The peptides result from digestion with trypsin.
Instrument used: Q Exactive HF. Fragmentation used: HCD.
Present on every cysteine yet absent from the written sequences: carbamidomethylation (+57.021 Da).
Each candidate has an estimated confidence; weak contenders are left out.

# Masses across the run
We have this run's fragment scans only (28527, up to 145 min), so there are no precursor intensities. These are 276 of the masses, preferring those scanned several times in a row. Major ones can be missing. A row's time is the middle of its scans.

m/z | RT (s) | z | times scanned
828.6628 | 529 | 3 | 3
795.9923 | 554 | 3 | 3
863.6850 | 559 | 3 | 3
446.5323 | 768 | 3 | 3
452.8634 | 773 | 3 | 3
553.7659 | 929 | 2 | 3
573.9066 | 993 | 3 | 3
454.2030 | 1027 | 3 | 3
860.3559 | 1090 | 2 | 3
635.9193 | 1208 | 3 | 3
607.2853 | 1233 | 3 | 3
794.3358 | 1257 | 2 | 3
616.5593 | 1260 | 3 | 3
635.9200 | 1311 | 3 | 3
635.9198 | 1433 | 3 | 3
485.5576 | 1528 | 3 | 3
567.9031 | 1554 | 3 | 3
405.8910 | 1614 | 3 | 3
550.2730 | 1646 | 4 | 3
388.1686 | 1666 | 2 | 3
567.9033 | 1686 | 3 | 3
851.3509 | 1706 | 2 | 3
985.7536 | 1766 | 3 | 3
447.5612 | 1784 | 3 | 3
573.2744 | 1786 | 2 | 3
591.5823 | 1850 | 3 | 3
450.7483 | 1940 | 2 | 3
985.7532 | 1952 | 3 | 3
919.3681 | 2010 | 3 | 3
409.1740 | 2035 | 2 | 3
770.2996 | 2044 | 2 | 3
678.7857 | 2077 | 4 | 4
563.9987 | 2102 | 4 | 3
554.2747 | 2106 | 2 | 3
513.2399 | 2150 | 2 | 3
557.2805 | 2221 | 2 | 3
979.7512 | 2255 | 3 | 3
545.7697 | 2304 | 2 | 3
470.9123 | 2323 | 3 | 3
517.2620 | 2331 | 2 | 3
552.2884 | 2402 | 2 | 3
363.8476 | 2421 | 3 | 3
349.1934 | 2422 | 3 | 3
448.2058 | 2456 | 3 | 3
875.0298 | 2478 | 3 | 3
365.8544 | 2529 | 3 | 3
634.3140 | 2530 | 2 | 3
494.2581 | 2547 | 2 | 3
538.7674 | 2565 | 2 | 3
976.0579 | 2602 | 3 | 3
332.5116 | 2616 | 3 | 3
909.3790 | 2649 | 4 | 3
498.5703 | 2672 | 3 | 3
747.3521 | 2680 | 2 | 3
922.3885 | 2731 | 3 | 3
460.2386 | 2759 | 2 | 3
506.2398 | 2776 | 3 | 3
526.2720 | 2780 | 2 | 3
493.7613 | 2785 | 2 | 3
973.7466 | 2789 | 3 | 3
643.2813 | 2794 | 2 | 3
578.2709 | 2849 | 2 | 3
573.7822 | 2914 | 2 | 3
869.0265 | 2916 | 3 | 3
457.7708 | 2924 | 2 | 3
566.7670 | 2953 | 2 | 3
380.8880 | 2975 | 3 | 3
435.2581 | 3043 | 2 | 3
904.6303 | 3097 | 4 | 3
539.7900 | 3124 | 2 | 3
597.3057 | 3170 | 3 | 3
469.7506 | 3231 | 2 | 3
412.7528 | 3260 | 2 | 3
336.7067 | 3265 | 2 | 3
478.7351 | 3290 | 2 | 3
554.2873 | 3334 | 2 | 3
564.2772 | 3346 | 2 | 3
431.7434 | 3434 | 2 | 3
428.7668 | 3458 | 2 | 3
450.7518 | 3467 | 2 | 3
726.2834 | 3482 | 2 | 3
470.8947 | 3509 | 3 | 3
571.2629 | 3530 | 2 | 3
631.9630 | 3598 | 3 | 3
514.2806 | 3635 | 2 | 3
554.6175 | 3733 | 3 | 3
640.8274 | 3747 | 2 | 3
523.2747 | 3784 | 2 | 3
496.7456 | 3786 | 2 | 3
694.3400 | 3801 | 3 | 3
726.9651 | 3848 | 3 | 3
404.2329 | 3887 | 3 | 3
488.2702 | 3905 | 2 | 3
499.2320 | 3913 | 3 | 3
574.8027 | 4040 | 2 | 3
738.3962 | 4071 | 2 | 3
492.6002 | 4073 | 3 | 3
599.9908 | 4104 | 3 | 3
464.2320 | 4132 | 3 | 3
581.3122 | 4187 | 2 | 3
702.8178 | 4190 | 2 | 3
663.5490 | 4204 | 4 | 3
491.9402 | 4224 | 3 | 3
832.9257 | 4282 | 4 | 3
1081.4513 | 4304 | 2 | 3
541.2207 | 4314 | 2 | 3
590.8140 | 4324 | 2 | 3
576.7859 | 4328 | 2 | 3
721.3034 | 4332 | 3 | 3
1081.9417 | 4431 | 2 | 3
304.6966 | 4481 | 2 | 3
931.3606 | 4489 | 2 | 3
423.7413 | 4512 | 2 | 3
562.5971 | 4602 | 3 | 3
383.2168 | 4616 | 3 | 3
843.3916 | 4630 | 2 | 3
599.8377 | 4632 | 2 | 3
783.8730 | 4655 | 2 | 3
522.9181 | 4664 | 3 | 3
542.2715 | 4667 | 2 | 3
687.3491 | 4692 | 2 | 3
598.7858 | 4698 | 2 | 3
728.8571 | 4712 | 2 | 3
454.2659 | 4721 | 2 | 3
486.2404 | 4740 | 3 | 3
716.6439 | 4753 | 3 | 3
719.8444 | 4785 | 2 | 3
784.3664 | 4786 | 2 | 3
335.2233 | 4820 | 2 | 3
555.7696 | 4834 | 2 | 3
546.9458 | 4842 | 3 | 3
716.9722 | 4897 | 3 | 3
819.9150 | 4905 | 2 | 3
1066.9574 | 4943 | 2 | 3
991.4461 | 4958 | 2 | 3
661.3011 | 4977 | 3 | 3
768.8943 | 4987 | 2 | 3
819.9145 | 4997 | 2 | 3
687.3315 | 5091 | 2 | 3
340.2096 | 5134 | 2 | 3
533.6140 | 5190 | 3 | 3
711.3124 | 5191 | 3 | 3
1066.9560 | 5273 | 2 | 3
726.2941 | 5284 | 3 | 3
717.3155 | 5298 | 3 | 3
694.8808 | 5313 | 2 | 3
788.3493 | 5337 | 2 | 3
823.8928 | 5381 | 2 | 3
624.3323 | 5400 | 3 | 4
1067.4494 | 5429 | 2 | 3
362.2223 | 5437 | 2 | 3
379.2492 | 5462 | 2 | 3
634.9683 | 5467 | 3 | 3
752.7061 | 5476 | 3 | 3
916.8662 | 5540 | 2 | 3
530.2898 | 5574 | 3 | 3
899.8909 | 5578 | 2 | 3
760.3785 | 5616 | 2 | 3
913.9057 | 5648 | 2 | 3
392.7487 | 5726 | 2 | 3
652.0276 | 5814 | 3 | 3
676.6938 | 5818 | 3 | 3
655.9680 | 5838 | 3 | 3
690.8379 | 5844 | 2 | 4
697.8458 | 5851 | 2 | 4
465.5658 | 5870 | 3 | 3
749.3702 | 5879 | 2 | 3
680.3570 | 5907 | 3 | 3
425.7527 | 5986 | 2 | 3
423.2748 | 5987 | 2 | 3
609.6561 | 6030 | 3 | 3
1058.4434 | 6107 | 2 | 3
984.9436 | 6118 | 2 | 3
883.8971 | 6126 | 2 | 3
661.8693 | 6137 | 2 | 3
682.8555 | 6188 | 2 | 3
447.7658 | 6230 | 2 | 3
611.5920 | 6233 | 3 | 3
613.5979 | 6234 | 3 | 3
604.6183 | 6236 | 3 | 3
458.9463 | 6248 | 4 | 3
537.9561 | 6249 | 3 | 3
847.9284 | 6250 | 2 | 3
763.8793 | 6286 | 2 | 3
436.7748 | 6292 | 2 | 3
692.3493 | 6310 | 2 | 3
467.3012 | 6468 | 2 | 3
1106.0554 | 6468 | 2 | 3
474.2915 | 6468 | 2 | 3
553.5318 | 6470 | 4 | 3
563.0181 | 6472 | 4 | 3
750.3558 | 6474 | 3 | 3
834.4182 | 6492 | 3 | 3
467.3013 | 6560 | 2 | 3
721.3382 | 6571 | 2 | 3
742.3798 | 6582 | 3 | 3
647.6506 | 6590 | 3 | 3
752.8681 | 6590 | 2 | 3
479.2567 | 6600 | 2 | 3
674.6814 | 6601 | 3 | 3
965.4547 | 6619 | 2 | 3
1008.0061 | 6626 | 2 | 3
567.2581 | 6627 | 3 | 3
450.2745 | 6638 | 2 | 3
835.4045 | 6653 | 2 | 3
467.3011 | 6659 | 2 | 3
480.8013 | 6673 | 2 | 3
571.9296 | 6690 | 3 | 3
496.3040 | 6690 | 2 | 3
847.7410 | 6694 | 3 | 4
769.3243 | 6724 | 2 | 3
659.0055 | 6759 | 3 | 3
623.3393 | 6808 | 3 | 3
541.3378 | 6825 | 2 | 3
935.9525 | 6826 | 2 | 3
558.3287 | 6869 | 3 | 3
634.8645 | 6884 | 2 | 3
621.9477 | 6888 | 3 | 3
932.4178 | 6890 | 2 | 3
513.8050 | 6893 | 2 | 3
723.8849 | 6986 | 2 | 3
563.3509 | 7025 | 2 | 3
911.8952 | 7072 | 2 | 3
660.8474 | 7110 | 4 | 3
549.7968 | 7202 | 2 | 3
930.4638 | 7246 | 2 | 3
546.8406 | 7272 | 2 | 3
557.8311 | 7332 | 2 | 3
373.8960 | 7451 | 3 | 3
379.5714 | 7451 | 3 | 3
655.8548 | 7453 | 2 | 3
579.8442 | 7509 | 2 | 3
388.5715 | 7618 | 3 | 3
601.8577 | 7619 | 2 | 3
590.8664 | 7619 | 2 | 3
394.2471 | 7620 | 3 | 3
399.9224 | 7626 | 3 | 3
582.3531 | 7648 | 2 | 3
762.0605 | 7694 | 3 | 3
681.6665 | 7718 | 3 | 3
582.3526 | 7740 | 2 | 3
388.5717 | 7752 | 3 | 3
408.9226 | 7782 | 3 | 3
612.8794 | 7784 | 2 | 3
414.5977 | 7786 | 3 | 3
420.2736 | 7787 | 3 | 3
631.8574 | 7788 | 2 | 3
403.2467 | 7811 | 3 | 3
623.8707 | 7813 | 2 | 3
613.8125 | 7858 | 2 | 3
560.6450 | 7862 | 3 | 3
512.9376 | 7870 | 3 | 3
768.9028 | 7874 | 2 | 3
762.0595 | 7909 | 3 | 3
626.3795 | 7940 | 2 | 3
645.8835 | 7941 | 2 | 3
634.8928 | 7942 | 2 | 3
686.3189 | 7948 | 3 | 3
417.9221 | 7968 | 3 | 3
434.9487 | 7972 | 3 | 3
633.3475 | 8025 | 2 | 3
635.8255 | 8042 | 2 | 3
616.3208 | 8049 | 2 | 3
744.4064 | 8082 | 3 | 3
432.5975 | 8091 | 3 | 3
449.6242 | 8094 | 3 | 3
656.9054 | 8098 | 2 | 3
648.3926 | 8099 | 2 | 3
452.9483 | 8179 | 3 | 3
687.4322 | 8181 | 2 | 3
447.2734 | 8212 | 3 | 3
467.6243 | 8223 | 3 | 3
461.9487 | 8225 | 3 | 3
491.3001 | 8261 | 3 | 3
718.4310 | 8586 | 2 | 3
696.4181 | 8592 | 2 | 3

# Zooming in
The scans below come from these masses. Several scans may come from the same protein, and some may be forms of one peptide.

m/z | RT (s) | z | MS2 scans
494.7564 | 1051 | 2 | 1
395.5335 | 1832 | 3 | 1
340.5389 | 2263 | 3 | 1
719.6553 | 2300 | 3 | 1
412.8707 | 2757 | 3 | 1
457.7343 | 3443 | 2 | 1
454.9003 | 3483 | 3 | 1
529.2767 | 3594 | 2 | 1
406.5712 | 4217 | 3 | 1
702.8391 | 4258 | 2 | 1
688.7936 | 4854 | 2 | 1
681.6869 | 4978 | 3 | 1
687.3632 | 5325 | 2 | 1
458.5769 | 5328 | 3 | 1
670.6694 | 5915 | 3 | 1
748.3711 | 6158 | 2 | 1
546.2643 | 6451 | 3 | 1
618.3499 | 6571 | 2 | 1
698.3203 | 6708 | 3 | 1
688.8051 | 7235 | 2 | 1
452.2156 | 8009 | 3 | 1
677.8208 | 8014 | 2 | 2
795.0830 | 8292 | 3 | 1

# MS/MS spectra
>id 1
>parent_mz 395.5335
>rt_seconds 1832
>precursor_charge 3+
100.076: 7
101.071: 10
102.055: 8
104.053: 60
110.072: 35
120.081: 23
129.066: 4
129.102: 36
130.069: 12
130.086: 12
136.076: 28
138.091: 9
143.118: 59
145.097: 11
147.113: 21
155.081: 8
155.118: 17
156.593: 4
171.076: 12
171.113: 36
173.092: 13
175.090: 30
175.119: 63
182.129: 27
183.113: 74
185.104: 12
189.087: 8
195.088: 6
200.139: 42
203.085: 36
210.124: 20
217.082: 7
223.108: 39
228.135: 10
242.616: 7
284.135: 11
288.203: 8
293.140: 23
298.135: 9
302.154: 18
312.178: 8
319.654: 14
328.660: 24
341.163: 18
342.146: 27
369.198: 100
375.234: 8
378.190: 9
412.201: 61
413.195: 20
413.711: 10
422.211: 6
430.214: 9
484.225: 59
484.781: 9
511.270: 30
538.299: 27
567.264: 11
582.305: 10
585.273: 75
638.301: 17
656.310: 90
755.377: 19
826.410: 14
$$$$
Annotated peaks:
- 175.119: y(1) +R
- 312.178: y(2) +H
- 156.593: y(2)^2
- 369.198: y(3) +G
- 185.104: y(3)^2
- 484.225: y(4) +D
- 242.616: y(4)^2
- 585.273: y(5) +T
- 293.140: y(5)^2
- 656.310: y(6) +A
- 328.660: y(6)^2
- 755.377: y(7) +V
- 378.190: y(7)^2
- 826.410: y(8) +A
- 413.711: y(8)^2
- 228.135: b(2) +QV
- 430.214: b(4) +MA
- 567.264: y(5)-H2O
- 284.135: y(5)-H2O^2
- 638.301: y(6)-H2O
- 319.654: y(6)-H2O^2
- 210.124: b(2)-H2O
- 341.163: b(3)-H2O
- 342.146: b(3)-NH3
- 412.201: b(4)-H2O
- 511.270: b(5)-H2O
- 582.305: b(6)-H2O
- 101.071: a(1)
- 200.139: a(2)
- 143.118: int AV-CO
- 145.097: int AT-CO
- 155.081: int AT-H2O
- 171.113: int AV
- 173.092: int AT
- 175.090: int MA-CO
- 189.087: int TD-CO
- 195.088: int GH
- 203.085: int MA
- 217.082: int TD
- 302.154: int VMA
- 104.053: imm. M
- 110.072: imm. H
Leading candidate: QVMAVATDGHR - 99%

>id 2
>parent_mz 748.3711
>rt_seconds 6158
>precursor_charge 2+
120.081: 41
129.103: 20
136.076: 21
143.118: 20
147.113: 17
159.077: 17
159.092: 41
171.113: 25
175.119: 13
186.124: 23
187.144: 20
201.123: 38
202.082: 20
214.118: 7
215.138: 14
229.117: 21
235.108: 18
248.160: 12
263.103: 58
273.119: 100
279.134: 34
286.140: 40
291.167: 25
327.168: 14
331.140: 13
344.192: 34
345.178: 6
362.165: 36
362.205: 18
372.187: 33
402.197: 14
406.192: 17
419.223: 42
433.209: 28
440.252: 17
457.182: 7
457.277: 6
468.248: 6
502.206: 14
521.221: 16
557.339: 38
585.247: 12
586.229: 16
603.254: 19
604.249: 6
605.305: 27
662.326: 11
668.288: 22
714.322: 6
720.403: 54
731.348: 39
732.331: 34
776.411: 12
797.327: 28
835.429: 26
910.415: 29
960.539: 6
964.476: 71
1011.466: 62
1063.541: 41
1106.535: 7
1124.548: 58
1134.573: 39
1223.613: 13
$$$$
Annotated peaks:
- 175.119: y(1) +R
- 557.339: y(5)
- 720.403: y(6) +Y
- 835.429: y(7) +D
- 964.476: y(8) +E
- 1063.541: y(9) +V
- 1134.573: y(10) +A
- 263.103: b(2) +FD
- 433.209: b(4) +VA
- 235.108: a(2)
- 286.140: int DVA
- 120.081: imm. F
- 136.076: imm. Y
Leading candidate: FDVAVEDYPTLAR - 90%

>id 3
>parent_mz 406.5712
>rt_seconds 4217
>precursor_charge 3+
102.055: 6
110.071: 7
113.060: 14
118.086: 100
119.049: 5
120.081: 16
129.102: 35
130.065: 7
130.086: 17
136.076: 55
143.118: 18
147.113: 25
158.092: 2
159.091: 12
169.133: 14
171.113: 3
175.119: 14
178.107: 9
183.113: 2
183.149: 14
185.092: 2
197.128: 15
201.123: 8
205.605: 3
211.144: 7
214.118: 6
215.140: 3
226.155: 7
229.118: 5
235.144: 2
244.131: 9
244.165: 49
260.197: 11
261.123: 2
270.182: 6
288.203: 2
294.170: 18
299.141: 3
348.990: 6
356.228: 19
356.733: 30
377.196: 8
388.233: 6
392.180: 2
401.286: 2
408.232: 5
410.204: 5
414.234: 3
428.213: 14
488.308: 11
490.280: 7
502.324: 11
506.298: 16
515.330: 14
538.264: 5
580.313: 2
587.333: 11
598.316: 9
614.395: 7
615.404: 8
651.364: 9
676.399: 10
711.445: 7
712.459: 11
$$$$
Annotated peaks:
- 147.113: y(1) +K
- 244.165: y(2) +P
- 506.298: y(4) +VY
- 676.399: y(6) +GI
- 244.131: b(2) +KD
- 428.213: b(4) +PS
- 598.316: b(6) +IG
- 129.102: y(1)-H2O
- 130.086: y(1)-NH3
- 226.155: y(2)-H2O
- 410.204: b(4)-H2O
- 205.605: b(4)-H2O^2
- 580.313: b(6)-H2O
- 270.182: int GIV
- 136.076: imm. Y
Leading candidate: KDPSIGIVYPK selected as M+1 - 99%

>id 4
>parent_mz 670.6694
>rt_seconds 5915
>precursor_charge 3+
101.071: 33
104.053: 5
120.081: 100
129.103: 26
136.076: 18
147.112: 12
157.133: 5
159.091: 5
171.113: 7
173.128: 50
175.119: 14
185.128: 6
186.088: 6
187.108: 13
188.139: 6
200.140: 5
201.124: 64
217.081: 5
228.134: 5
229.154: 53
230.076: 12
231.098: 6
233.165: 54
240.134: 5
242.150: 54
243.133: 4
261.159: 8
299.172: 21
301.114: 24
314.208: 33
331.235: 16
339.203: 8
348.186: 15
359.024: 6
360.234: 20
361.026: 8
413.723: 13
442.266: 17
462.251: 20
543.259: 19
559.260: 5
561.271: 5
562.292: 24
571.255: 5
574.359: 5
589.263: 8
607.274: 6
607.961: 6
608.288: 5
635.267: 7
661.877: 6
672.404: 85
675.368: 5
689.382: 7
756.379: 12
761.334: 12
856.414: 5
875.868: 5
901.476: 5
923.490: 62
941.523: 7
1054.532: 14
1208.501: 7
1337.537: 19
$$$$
Annotated peaks:
- 147.112: y(1) +K
- 348.186: y(3) +NS
- 574.359: y(5) +LI
- 689.382: y(6) +D
- 413.723: y(7)^2 +H
- 923.490: y(8) +P
- 462.251: y(8)^2
- 1054.532: y(9) +M
- 756.379: y(13)^2
- 856.414: y(15)^2 +AE
- 171.113: b(2) +LG
- 299.172: b(3) +Q
- 129.103: y(1)-H2O
- 101.071: imm. Q
- 104.053: imm. M
Leading candidate: LGQAETENLMPHDLINSK - 99%

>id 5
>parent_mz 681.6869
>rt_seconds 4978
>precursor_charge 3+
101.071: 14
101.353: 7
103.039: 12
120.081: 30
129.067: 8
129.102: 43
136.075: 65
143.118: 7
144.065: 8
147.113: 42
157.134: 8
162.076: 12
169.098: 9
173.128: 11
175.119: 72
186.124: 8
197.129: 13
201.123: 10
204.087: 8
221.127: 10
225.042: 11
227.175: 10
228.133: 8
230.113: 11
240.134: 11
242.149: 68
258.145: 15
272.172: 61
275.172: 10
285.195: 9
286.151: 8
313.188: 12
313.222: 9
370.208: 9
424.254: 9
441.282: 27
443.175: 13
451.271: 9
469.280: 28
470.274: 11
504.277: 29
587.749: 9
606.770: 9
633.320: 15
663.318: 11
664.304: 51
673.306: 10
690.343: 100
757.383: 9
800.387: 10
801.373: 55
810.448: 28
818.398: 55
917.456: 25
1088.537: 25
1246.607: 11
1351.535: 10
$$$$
Annotated peaks:
- 147.113: y(1) +K
- 275.172: y(2) +Q
- 504.277: y(4) +TQ
- 633.320: y(5) +E
- 690.343: y(6) +G
- 818.398: y(7) +Q
- 917.456: y(8) +V
- 1088.537: y(10) +GN
- 1246.607: y(12) +GT
- 129.067: b(2) +GA
- 242.149: b(3) +L
- 313.188: b(4) +A
- 370.208: b(5) +G
- 469.280: b(6) +V
- 129.102: y(1)-H2O
- 258.145: y(2)-NH3
- 673.306: y(6)-NH3
- 800.387: y(7)-H2O
- 801.373: y(7)-NH3
- 451.271: b(6)-H2O
- 101.071: a(2)
- 285.195: a(4)
- 441.282: a(6)
- 228.133: int VQ
- 230.113: int TQ
Leading candidate: GALAGVLGSAGTGNVQGETQQK - 99%

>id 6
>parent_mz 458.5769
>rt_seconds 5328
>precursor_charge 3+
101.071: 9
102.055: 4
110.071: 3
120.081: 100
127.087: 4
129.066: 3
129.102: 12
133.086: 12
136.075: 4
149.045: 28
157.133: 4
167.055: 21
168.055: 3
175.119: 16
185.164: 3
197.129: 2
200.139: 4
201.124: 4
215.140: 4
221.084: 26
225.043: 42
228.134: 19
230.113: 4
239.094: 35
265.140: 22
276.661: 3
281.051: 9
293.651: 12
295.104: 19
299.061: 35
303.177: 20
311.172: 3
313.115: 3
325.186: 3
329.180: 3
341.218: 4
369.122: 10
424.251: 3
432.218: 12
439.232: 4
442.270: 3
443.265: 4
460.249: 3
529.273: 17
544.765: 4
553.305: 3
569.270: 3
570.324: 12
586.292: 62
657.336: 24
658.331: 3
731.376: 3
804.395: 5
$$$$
Annotated peaks:
- 175.119: y(1) +R
- 303.177: y(2) +Q
- 432.218: y(3) +E
- 529.273: y(4) +P
- 265.140: y(4)^2
- 586.292: y(5) +G
- 293.651: y(5)^2
- 657.336: y(6) +A
- 804.395: y(7) +F
- 228.134: b(2) +IN
- 341.218: b(3) +L
- 442.270: b(4) +T
- 570.324: b(5) +Q
- 569.270: y(5)-NH3
- 424.251: b(4)-H2O
- 553.305: b(5)-NH3
- 200.139: a(2)
- 129.066: int AG
- 197.129: int LT-H2O
- 215.140: int LT
- 230.113: int TQ
- 311.172: int NLT-H2O
- 329.180: int NLT
- 101.071: imm. Q
- 102.055: imm. E
- 120.081: imm. F
Leading candidate: INLTQFAGPEQR - 99%

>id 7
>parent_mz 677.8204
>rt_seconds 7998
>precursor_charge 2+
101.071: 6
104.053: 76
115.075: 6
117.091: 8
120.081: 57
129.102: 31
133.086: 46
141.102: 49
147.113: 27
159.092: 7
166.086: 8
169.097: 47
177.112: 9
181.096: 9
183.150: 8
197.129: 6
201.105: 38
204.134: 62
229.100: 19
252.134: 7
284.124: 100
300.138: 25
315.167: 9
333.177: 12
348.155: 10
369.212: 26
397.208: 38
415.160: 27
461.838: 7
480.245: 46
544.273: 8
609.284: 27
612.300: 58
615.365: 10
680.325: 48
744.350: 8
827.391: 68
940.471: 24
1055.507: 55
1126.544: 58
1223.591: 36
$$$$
Annotated peaks:
- 147.113: y(1) +K
- 204.134: y(2) +G
- 333.177: y(3) +E
- 480.245: y(4) +F
- 609.284: y(5) +E
- 680.325: y(6) +A
- 827.391: y(7) +F
- 940.471: y(8) +L
- 1055.507: y(9) +D
- 1126.544: y(10) +A
- 1223.591: y(11) +P
- 612.300: y(11)^2
- 229.100: b(2) +MP
- 300.138: b(3) +A
- 415.160: b(4) +D
- 129.102: y(1)-H2O
- 315.167: y(3)-H2O
- 201.105: a(2)
- 141.102: int PA-CO
- 169.097: int PA
- 284.124: int PAD
- 348.155: int FAE
- 397.208: int PADL
- 544.273: int PADLF
- 104.053: imm. M
- 120.081: imm. F
Leading candidate: MPADLFAEFEGK - 99%

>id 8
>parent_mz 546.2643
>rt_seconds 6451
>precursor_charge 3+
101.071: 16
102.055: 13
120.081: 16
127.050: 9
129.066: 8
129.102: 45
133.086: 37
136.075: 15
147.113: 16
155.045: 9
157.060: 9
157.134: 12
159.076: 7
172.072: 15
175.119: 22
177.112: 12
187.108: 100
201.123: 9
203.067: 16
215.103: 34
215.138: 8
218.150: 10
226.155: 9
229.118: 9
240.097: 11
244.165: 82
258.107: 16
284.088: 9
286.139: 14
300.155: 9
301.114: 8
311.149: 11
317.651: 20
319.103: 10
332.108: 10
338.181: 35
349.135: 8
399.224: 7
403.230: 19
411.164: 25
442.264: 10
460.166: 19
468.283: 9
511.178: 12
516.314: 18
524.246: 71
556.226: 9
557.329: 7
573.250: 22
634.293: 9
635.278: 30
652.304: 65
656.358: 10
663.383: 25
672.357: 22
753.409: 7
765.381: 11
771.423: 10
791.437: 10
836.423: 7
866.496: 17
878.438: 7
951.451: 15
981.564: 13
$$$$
Annotated peaks:
- 175.119: y(1) +R
- 338.181: y(2) +Y
- 524.246: y(4) +GE
- 652.304: y(5) +Q
- 765.381: y(6) +L
- 836.423: y(7) +A
- 951.451: y(8) +D
- 203.067: b(2) +SD
- 332.108: b(3) +E
- 460.166: b(4) +Q
- 573.250: b(5) +I
- 634.293: y(5)-H2O
- 635.278: y(5)-NH3
- 317.651: y(5)-H2O^2
- 556.226: b(5)-NH3
- 300.155: int IDA
- 101.071: imm. Q
- 102.055: imm. E
- 136.075: imm. Y
Leading candidate: SDEQIIDALQGEYR - 99%

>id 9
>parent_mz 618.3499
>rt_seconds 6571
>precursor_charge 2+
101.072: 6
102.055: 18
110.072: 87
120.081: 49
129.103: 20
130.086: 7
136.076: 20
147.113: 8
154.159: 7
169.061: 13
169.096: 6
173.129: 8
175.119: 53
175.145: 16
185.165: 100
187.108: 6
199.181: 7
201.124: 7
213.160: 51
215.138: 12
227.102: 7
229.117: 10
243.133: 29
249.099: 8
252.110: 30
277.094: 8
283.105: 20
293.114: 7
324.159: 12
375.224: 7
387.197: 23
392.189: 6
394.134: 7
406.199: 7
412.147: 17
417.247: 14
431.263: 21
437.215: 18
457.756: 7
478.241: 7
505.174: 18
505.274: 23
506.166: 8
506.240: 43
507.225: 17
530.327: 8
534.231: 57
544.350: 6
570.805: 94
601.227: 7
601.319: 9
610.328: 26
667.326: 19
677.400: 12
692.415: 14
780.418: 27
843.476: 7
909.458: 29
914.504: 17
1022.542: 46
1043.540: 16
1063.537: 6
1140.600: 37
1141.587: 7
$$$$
Annotated peaks:
- 147.113: y(1) +K
- 375.224: y(3) +VE
- 667.326: y(5) +YE
- 780.418: y(6) +L
- 909.458: y(7) +E
- 1022.542: y(8) +L
- 213.160: b(2) +VL
- 129.103: y(1)-H2O
- 130.086: y(1)-NH3
- 185.165: a(2)
- 406.199: int ELY
- 102.055: imm. E
- 136.076: imm. Y
Leading candidate: VLLELYEVEK selected as M+1 - 99%

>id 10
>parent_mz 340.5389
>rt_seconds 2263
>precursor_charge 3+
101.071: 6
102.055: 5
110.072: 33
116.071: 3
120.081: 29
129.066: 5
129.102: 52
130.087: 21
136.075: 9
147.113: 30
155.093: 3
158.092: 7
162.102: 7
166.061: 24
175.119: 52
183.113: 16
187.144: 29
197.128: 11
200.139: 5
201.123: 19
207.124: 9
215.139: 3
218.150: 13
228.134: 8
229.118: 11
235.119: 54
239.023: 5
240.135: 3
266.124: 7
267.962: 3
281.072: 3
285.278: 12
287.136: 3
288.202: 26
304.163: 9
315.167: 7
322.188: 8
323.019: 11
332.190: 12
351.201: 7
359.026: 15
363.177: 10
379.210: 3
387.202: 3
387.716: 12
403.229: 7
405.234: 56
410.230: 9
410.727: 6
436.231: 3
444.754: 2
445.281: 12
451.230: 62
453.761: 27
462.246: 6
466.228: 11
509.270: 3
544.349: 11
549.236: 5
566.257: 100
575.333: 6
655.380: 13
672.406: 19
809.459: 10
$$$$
Annotated peaks:
- 147.113: y(1) +K
- 218.150: y(2) +A
- 332.190: y(3) +N
- 445.281: y(4) +L
- 544.349: y(5) +V
- 672.406: y(6) +Q
- 809.459: y(7) +H
- 405.234: y(7)^2
- 453.761: y(8)^2 +P
- 575.333: b(5)
- 129.102: y(1)-H2O
- 130.087: y(1)-NH3
- 200.139: y(2)-H2O
- 201.123: y(2)-NH3
- 315.167: y(3)-NH3
- 655.380: y(6)-NH3
- 363.177: int PHQ
- 462.246: int PHQV
- 101.071: imm. Q
- 110.072: imm. H
Leading candidate: LPHQVLNAK - 99%

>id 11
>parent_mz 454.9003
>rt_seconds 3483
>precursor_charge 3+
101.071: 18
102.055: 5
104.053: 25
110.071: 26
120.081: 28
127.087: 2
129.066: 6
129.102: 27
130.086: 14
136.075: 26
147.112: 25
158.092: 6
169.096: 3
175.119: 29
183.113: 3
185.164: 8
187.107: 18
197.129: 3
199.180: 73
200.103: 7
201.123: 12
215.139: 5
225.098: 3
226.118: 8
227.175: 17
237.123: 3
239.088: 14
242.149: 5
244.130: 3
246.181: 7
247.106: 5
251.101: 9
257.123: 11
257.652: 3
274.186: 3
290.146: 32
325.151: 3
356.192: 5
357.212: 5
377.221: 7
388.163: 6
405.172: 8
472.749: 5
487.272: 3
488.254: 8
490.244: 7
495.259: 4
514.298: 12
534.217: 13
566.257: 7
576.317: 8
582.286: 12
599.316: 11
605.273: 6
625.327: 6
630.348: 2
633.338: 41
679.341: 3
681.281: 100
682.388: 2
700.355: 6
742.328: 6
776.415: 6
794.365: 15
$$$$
Annotated peaks:
- 147.112: y(1) +K
- 246.181: y(2) +V
- 377.221: y(3) +M
- 576.317: y(5) +AQ
- 633.338: y(6) +G
- 244.130: b(2) +DK
- 357.212: b(3) +L
- 599.316: b(5) +QN
- 129.102: y(1)-H2O
- 130.086: y(1)-NH3
- 487.272: y(4)-H2O
- 488.254: y(4)-NH3
- 226.118: b(2)-H2O
- 582.286: b(5)-NH3
- 257.123: int GAQ
- 356.192: int LQN
- 388.163: int MGAQ
- 101.071: imm. Q
- 104.053: imm. M
Leading candidate: DKLQNMGAQMVK - 99%

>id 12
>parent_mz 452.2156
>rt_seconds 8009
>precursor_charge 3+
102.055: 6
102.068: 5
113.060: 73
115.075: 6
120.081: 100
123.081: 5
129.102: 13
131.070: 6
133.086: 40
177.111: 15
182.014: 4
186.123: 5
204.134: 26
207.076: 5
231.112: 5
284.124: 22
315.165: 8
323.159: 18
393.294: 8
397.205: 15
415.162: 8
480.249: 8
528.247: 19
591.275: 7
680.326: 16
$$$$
Same neutral mass as scan 7, in a different charge state and at about the same time. Recurring here: scan 7's b(4), y(2), y(4) and y(6).
Annotated peaks:
- 204.134: y(2) +GK
- 480.249: y(4) +FE
- 680.326: y(6) +AE
- 415.162: b(4)
- 528.247: b(5) +L
- 129.102: y(1)-H2O
- 186.123: y(2)-H2O
- 315.165: y(3)-H2O
- 591.275: y(5)-H2O
- 284.124: int PAD
- 397.205: int PADL
- 102.055: imm. E
- 120.081: imm. F
Leading candidate: MPADLFAEFEGK - 90%

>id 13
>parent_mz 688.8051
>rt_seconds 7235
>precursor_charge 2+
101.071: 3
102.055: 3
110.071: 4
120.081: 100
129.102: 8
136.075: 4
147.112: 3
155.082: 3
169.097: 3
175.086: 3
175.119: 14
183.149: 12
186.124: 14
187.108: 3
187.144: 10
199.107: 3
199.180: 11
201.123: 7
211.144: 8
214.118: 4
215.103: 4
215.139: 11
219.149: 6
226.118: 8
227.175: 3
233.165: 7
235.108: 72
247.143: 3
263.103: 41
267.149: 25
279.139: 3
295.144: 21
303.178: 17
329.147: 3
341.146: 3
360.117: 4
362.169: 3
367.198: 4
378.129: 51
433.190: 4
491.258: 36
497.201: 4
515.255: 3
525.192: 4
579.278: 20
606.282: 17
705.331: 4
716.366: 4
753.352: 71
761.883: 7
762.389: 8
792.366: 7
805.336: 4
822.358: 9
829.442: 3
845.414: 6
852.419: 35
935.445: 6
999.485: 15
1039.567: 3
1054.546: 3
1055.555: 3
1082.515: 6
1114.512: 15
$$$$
Annotated peaks:
- 175.119: y(1) +R
- 491.258: y(4) +TNT
- 606.282: y(5) +D
- 753.352: y(6) +F
- 852.419: y(7) +V
- 999.485: y(8) +F
- 1114.512: y(9) +D
- 263.103: b(2) +DF
- 378.129: b(3) +D
- 525.192: b(4) +F
- 360.117: b(3)-H2O
- 235.108: a(2)
- 497.201: a(4)
- 219.149: int FV-CO
- 247.143: int FV
- 362.169: int DFV
- 120.081: imm. F
Leading candidate: DFDFVFDTNTR - 90%

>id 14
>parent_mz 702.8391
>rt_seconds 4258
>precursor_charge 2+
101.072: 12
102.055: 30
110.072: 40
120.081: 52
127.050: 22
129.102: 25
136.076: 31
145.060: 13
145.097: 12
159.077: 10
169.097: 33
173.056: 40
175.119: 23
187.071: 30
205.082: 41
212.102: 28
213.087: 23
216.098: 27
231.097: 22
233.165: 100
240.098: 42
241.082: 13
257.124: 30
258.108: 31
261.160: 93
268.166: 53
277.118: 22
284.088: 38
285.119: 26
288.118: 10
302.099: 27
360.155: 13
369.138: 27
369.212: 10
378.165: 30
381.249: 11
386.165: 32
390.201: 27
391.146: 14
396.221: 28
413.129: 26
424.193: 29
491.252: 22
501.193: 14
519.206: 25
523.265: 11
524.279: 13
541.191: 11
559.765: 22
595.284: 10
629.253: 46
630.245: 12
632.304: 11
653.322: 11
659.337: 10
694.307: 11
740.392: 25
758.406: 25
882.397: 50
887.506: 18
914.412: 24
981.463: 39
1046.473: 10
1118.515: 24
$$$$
Annotated peaks:
- 205.082: y(2) +DA
- 391.146: y(4) +EG
- 519.206: y(5) +Q
- 914.412: y(9)
- 261.160: b(2) +IF
- 390.201: b(3) +E
- 491.252: b(4) +T
- 659.337: b(6) +PA
- 758.406: b(7) +V
- 187.071: y(2)-H2O
- 501.193: y(5)-H2O
- 629.253: y(6)-H2O
- 630.245: y(6)-NH3
- 740.392: b(7)-H2O
- 233.165: a(2)
- 268.166: int PAV
- 284.088: int EGD-H2O
- 302.099: int EGD
- 360.155: int FET-H2O
- 369.212: int TPAV
- 378.165: int FET
- 386.165: int QQE
- 396.221: int PAVQ
- 524.279: int PAVQQ
- 653.322: int PAVQQE
- 101.072: imm. Q
- 102.055: imm. E
- 120.081: imm. F
Leading candidate: IFETPAVQQEGDA - 99%

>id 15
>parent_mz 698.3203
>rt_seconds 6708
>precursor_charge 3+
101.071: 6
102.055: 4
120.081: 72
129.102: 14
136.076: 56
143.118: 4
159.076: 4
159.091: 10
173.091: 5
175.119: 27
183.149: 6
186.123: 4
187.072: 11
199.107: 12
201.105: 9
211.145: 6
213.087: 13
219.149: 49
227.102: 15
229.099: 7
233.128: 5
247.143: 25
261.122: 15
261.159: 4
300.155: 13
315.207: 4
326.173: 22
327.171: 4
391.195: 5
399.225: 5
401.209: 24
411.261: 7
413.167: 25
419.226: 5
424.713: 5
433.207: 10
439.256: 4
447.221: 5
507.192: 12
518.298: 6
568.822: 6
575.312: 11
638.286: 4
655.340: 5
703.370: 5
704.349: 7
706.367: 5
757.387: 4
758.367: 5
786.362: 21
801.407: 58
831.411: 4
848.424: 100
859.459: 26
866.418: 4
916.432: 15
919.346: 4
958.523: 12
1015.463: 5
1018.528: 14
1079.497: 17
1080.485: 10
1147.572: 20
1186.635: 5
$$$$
Annotated peaks:
- 175.119: y(1) +R
- 391.195: y(3) +TD
- 575.312: y(5) +AL
- 704.349: y(6) +E
- 801.407: y(7) +P
- 401.209: y(7)^2
- 916.432: y(8) +D
- 1079.497: y(9) +Y
- 261.122: b(2) +PY
- 786.362: b(7)
- 233.128: a(2)
- 758.367: a(7)
- 413.167: int PEGE
- 507.192: int PMYD
- 102.055: imm. E
- 136.076: imm. Y
Leading candidate: PYLPEGEPMYDPEALTDR - 99%

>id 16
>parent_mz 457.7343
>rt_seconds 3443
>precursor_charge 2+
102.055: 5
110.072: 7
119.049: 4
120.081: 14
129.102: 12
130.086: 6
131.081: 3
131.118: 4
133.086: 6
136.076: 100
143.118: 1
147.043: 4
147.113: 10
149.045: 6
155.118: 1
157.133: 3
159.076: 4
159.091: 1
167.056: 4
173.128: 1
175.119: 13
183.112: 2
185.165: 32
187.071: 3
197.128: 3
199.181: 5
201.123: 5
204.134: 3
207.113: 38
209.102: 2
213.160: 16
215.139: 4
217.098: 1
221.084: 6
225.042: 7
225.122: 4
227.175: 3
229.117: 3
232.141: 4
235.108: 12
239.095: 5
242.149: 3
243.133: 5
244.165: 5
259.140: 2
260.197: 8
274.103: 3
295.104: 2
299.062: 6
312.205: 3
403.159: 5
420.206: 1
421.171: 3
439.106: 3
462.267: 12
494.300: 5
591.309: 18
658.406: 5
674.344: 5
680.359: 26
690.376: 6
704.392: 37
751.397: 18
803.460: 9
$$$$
Annotated peaks:
- 147.113: y(1) +K
- 260.197: y(2) +I
- 494.300: y(4) +SF
- 680.359: y(6) +GE
- 751.397: y(7) +A
- 235.108: b(2) +YA
- 421.171: b(4) +GE
- 129.102: y(1)-H2O
- 130.086: y(1)-NH3
- 217.098: b(2)-H2O
- 403.159: b(4)-H2O
- 207.113: a(2)
- 159.076: int GE-CO
- 187.071: int GE
- 274.103: int GES
- 102.055: imm. E
- 120.081: imm. F
- 136.076: imm. Y
Leading candidate: YAGESFIK - 99%

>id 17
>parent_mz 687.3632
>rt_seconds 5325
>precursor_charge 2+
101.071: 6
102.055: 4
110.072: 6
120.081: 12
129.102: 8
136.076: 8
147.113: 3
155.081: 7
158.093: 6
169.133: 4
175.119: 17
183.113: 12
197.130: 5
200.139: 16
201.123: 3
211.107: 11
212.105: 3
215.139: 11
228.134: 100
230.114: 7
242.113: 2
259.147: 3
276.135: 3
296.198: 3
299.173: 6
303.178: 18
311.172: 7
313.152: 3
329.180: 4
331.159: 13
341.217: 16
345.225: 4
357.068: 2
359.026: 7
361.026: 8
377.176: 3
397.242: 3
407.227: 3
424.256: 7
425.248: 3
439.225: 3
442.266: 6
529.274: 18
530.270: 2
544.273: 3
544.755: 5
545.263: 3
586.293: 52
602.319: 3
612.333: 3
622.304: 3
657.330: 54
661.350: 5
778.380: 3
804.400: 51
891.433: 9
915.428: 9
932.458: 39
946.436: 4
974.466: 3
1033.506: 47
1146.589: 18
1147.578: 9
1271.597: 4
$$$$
The same neutral mass as scan 6, in a different charge state and at about the same time. Shared peaks include scan 6's b(3), b(4), y(1), y(2), y(4), y(5), y(6) and y(7).
Annotated peaks:
- 175.119: y(1) +R
- 303.178: y(2) +Q
- 529.274: y(4) +PE
- 586.293: y(5) +G
- 657.330: y(6) +A
- 804.400: y(7) +F
- 932.458: y(8) +Q
- 1033.506: y(9) +T
- 1146.589: y(10) +L
- 228.134: b(2) +IN
- 341.217: b(3) +L
- 442.266: b(4) +T
- 158.093: y(1)-NH3
- 915.428: y(8)-NH3
- 622.304: y(11)-NH3^2
- 211.107: b(2)-NH3
- 424.256: b(4)-H2O
- 200.139: a(2)
- 155.081: int GP
- 197.130: int LT-H2O
- 215.139: int LT
- 230.114: int TQ
- 276.135: int QF
- 311.172: int NLT-H2O
- 329.180: int NLT
- 101.071: imm. Q
- 102.055: imm. E
- 120.081: imm. F
Leading candidate: INLTQFAGPEQR - 99%

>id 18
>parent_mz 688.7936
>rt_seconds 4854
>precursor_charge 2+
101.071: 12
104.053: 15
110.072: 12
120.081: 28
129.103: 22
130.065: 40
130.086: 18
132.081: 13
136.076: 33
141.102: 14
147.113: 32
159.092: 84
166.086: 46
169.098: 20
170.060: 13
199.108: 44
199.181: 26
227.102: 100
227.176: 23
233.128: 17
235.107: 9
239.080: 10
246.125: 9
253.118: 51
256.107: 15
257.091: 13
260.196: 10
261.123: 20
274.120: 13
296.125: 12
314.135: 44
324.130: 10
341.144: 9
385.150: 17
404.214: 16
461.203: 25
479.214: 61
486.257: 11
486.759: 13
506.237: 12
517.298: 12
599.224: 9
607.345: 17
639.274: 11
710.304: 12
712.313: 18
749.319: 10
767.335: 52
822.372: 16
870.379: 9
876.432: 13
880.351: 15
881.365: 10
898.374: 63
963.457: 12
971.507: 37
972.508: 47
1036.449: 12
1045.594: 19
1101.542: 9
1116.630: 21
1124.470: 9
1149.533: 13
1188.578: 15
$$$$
Annotated peaks:
- 166.086: y(1) +F
- 253.118: y(2) +S
- 479.214: y(4) +PE
- 324.130: b(3) +GEH
- 639.274: b(6) +SID
- 767.335: b(8) +AG
- 898.374: b(9) +M
- 1124.470: b(11) +PE
- 235.107: y(2)-H2O
- 461.203: y(4)-H2O
- 506.237: b(5)-H2O
- 749.319: b(8)-H2O
- 870.379: a(9)
- 296.125: int PES-H2O
- 314.135: int PES
- 104.053: imm. M
- 110.072: imm. H
- 120.081: imm. F
Leading candidate: GEHSIDAGMPESF - 99%

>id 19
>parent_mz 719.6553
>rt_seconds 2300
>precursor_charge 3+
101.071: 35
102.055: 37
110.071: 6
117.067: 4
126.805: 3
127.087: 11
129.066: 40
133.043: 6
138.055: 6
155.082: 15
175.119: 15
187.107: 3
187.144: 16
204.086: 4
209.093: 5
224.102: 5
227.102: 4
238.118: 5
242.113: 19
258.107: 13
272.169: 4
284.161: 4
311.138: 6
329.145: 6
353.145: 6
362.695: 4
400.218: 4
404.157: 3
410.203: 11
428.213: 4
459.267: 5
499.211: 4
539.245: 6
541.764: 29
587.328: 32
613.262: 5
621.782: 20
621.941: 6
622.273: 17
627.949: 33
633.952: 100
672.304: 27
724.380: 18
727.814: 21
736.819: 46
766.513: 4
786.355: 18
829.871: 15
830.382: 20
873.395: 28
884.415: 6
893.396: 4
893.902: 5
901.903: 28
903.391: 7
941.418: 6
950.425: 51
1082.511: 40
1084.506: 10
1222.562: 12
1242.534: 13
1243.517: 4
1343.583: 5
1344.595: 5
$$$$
Annotated peaks:
- 175.119: y(1) +R
- 459.267: y(4) +GQV
- 587.328: y(6) +GA
- 724.380: y(7) +H
- 362.695: y(7)^2
- 884.415: y(8) +C
- 1082.511: y(10) +PT
- 541.764: y(10)^2
- 1242.534: y(11) +C
- 621.782: y(11)^2
- 1343.583: y(12) +T
- 672.304: y(12)^2
- 736.819: y(13)^2 +E
- 786.355: y(14)^2 +V
- 829.871: y(15)^2 +S
- 873.395: y(16)^2 +S
- 901.903: y(17)^2 +G
- 950.425: y(18)^2 +P
- 633.952: y(18)^3
- 129.066: b(2) +GA
- 258.107: b(3) +E
- 499.211: b(6) +PGS
- 613.262: y(11)-NH3^2
- 727.814: y(13)-H2O^2
- 893.396: y(17)-NH3^2
- 941.418: y(18)-H2O^2
- 101.071: a(2)
- 127.087: int PG-CO
- 155.082: int PG
- 187.107: int SV
- 209.093: int EP-H2O
- 224.102: int PGS-H2O
- 227.102: int EP
- 242.113: int PGS
- 329.145: int PGSS
- 428.213: int PGSSV
- 102.055: imm. E
- 110.071: imm. H
- 133.043: imm. C(cam)
- 893.902: y(17)-NH3^2 13C
- 1344.595: y(12) 13C
Leading candidate: GAEPGSSVETCPTCHGAGQVR - 99%

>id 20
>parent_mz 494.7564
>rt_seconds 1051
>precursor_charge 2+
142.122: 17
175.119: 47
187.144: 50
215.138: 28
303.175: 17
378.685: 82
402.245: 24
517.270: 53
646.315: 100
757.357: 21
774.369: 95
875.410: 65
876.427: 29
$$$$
Annotated peaks:
- 175.119: y(1) +R
- 303.175: y(2) +Q
- 402.245: y(3) +V
- 517.270: y(4) +D
- 646.315: y(5) +E
- 774.369: y(6) +Q
- 875.410: y(7) +T
- 215.138: b(2) +IT
- 757.357: y(6)-NH3
- 378.685: y(6)-H2O^2
- 187.144: a(2)
Leading candidate: ITQEDVQR - 99%

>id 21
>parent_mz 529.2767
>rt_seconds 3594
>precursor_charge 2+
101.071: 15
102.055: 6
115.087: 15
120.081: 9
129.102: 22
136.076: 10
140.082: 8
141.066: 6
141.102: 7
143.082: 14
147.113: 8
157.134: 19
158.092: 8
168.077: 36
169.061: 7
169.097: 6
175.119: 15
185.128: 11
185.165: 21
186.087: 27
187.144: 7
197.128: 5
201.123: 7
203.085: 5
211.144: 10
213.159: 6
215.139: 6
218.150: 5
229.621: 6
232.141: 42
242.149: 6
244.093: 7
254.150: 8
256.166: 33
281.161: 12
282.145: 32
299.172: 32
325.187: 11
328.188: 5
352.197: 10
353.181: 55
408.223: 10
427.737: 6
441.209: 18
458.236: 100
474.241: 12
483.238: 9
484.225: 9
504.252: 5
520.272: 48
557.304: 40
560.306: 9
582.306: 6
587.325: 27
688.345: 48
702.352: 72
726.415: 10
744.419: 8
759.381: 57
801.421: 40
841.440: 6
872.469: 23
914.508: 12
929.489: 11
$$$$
Annotated peaks:
- 175.119: y(1) +R
- 232.141: y(2) +G
- 458.236: y(4) +PE
- 557.304: y(5) +V
- 688.345: y(6) +M
- 759.381: y(7) +A
- 872.469: y(8) +L
- 929.489: y(9) +G
- 186.087: b(2) +QG
- 299.172: b(3) +L
- 441.209: y(4)-NH3
- 168.077: b(2)-H2O
- 169.061: b(2)-NH3
- 281.161: b(3)-H2O
- 282.145: b(3)-NH3
- 352.197: b(4)-H2O
- 353.181: b(4)-NH3
- 483.238: b(5)-H2O
- 484.225: b(5)-NH3
- 582.306: b(6)-H2O
- 101.071: a(1)
- 158.092: a(2)
- 520.272: prec-H2O^2
- 157.134: int LA-CO
- 185.128: int LA
- 197.128: int VP
- 203.085: int AM
- 242.149: int GLA
- 102.055: imm. E
Leading candidate: QGLAMVPEGR - 99%

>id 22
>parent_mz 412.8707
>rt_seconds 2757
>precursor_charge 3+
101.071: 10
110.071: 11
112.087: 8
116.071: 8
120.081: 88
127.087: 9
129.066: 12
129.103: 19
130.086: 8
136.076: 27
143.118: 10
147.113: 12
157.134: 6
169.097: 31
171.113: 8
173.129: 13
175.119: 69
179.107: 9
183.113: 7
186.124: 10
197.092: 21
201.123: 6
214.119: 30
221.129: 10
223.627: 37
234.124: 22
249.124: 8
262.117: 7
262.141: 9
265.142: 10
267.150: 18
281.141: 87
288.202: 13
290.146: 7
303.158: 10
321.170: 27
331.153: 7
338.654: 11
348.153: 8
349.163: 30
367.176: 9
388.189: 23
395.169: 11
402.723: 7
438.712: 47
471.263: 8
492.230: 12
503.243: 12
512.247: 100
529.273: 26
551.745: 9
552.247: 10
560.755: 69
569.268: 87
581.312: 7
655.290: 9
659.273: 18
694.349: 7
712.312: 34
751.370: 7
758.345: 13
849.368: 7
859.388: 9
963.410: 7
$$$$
Annotated peaks:
- 175.119: y(1) +R
- 290.146: y(2) +D
- 223.627: y(3)^2 +R
- 281.141: y(4)^2 +D
- 338.654: y(5)^2 +D
- 388.189: y(6)^2 +V
- 438.712: y(7)^2 +T
- 512.247: y(8)^2 +F
- 569.268: y(9)^2 +N
- 214.119: b(2) +VN
- 659.273: y(5)-NH3
- 758.345: y(6)-NH3
- 859.388: y(7)-NH3
- 503.243: y(8)-H2O^2
- 560.755: y(9)-NH3^2
- 197.092: b(2)-NH3
- 186.124: a(2)
- 173.129: int TV-CO
- 183.113: int TV-H2O
- 201.123: int TV
- 221.129: int FT-CO
- 234.124: int NF-CO
- 249.124: int FT
- 262.117: int NF
- 112.087: imm. R-NH3
- 120.081: imm. F
Leading candidate: VNFTVDDRDR - 99%

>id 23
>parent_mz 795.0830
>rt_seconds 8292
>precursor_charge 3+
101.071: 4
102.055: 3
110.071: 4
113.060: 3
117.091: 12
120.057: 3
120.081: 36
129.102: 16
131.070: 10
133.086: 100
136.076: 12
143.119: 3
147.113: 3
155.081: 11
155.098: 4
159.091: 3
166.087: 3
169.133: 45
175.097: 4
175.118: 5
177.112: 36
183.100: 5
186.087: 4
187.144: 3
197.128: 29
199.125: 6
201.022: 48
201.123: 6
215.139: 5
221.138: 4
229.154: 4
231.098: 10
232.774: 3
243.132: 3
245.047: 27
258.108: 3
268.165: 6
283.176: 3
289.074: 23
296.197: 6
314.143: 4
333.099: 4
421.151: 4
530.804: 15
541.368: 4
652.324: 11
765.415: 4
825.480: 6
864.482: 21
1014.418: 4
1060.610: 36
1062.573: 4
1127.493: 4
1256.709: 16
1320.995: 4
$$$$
Annotated peaks:
- 147.113: y(1) +K
- 652.324: y(6)
- 765.415: y(7) +I
- 864.482: y(8) +V
- 1060.610: y(10) +PV
- 530.804: y(10)^2
- 1256.709: y(12) +PV
- 186.087: b(2) +NA
- 314.143: b(3) +Q
- 1014.418: b(10)
- 1127.493: b(11) +L
- 129.102: y(1)-H2O
- 268.165: int PGL
- 296.197: int VPV
- 101.071: imm. Q
- 102.055: imm. E
- 120.081: imm. F
Leading candidate: NAQTQGMEPGLPVPVVITAFADK - 90%

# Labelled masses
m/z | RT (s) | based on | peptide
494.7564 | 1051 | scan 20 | ITQEDVQR
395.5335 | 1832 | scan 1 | QVMAVATDGHR
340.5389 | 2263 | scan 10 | LPHQVLNAK
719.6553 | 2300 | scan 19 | GAEPGSSVETCPTCHGAGQVR
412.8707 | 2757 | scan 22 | VNFTVDDRDR
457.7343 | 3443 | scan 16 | YAGESFIK
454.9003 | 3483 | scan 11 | DKLQNMGAQMVK
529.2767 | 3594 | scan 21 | QGLAMVPEGR
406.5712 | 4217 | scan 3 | KDPSIGIVYPK selected as M+1
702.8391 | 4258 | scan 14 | IFETPAVQQEGDA
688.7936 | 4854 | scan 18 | GEHSIDAGMPESF
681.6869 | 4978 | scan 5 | GALAGVLGSAGTGNVQGETQQK
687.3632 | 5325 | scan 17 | INLTQFAGPEQR
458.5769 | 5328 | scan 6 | INLTQFAGPEQR
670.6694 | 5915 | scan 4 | LGQAETENLMPHDLINSK
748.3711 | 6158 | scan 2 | FDVAVEDYPTLAR
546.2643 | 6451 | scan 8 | SDEQIIDALQGEYR
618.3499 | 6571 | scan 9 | VLLELYEVEK selected as M+1
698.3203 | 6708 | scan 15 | PYLPEGEPMYDPEALTDR
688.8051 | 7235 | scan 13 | DFDFVFDTNTR
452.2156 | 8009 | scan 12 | MPADLFAEFEGK
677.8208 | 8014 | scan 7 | MPADLFAEFEGK
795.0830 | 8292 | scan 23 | NAQTQGMEPGLPVPVVITAFADK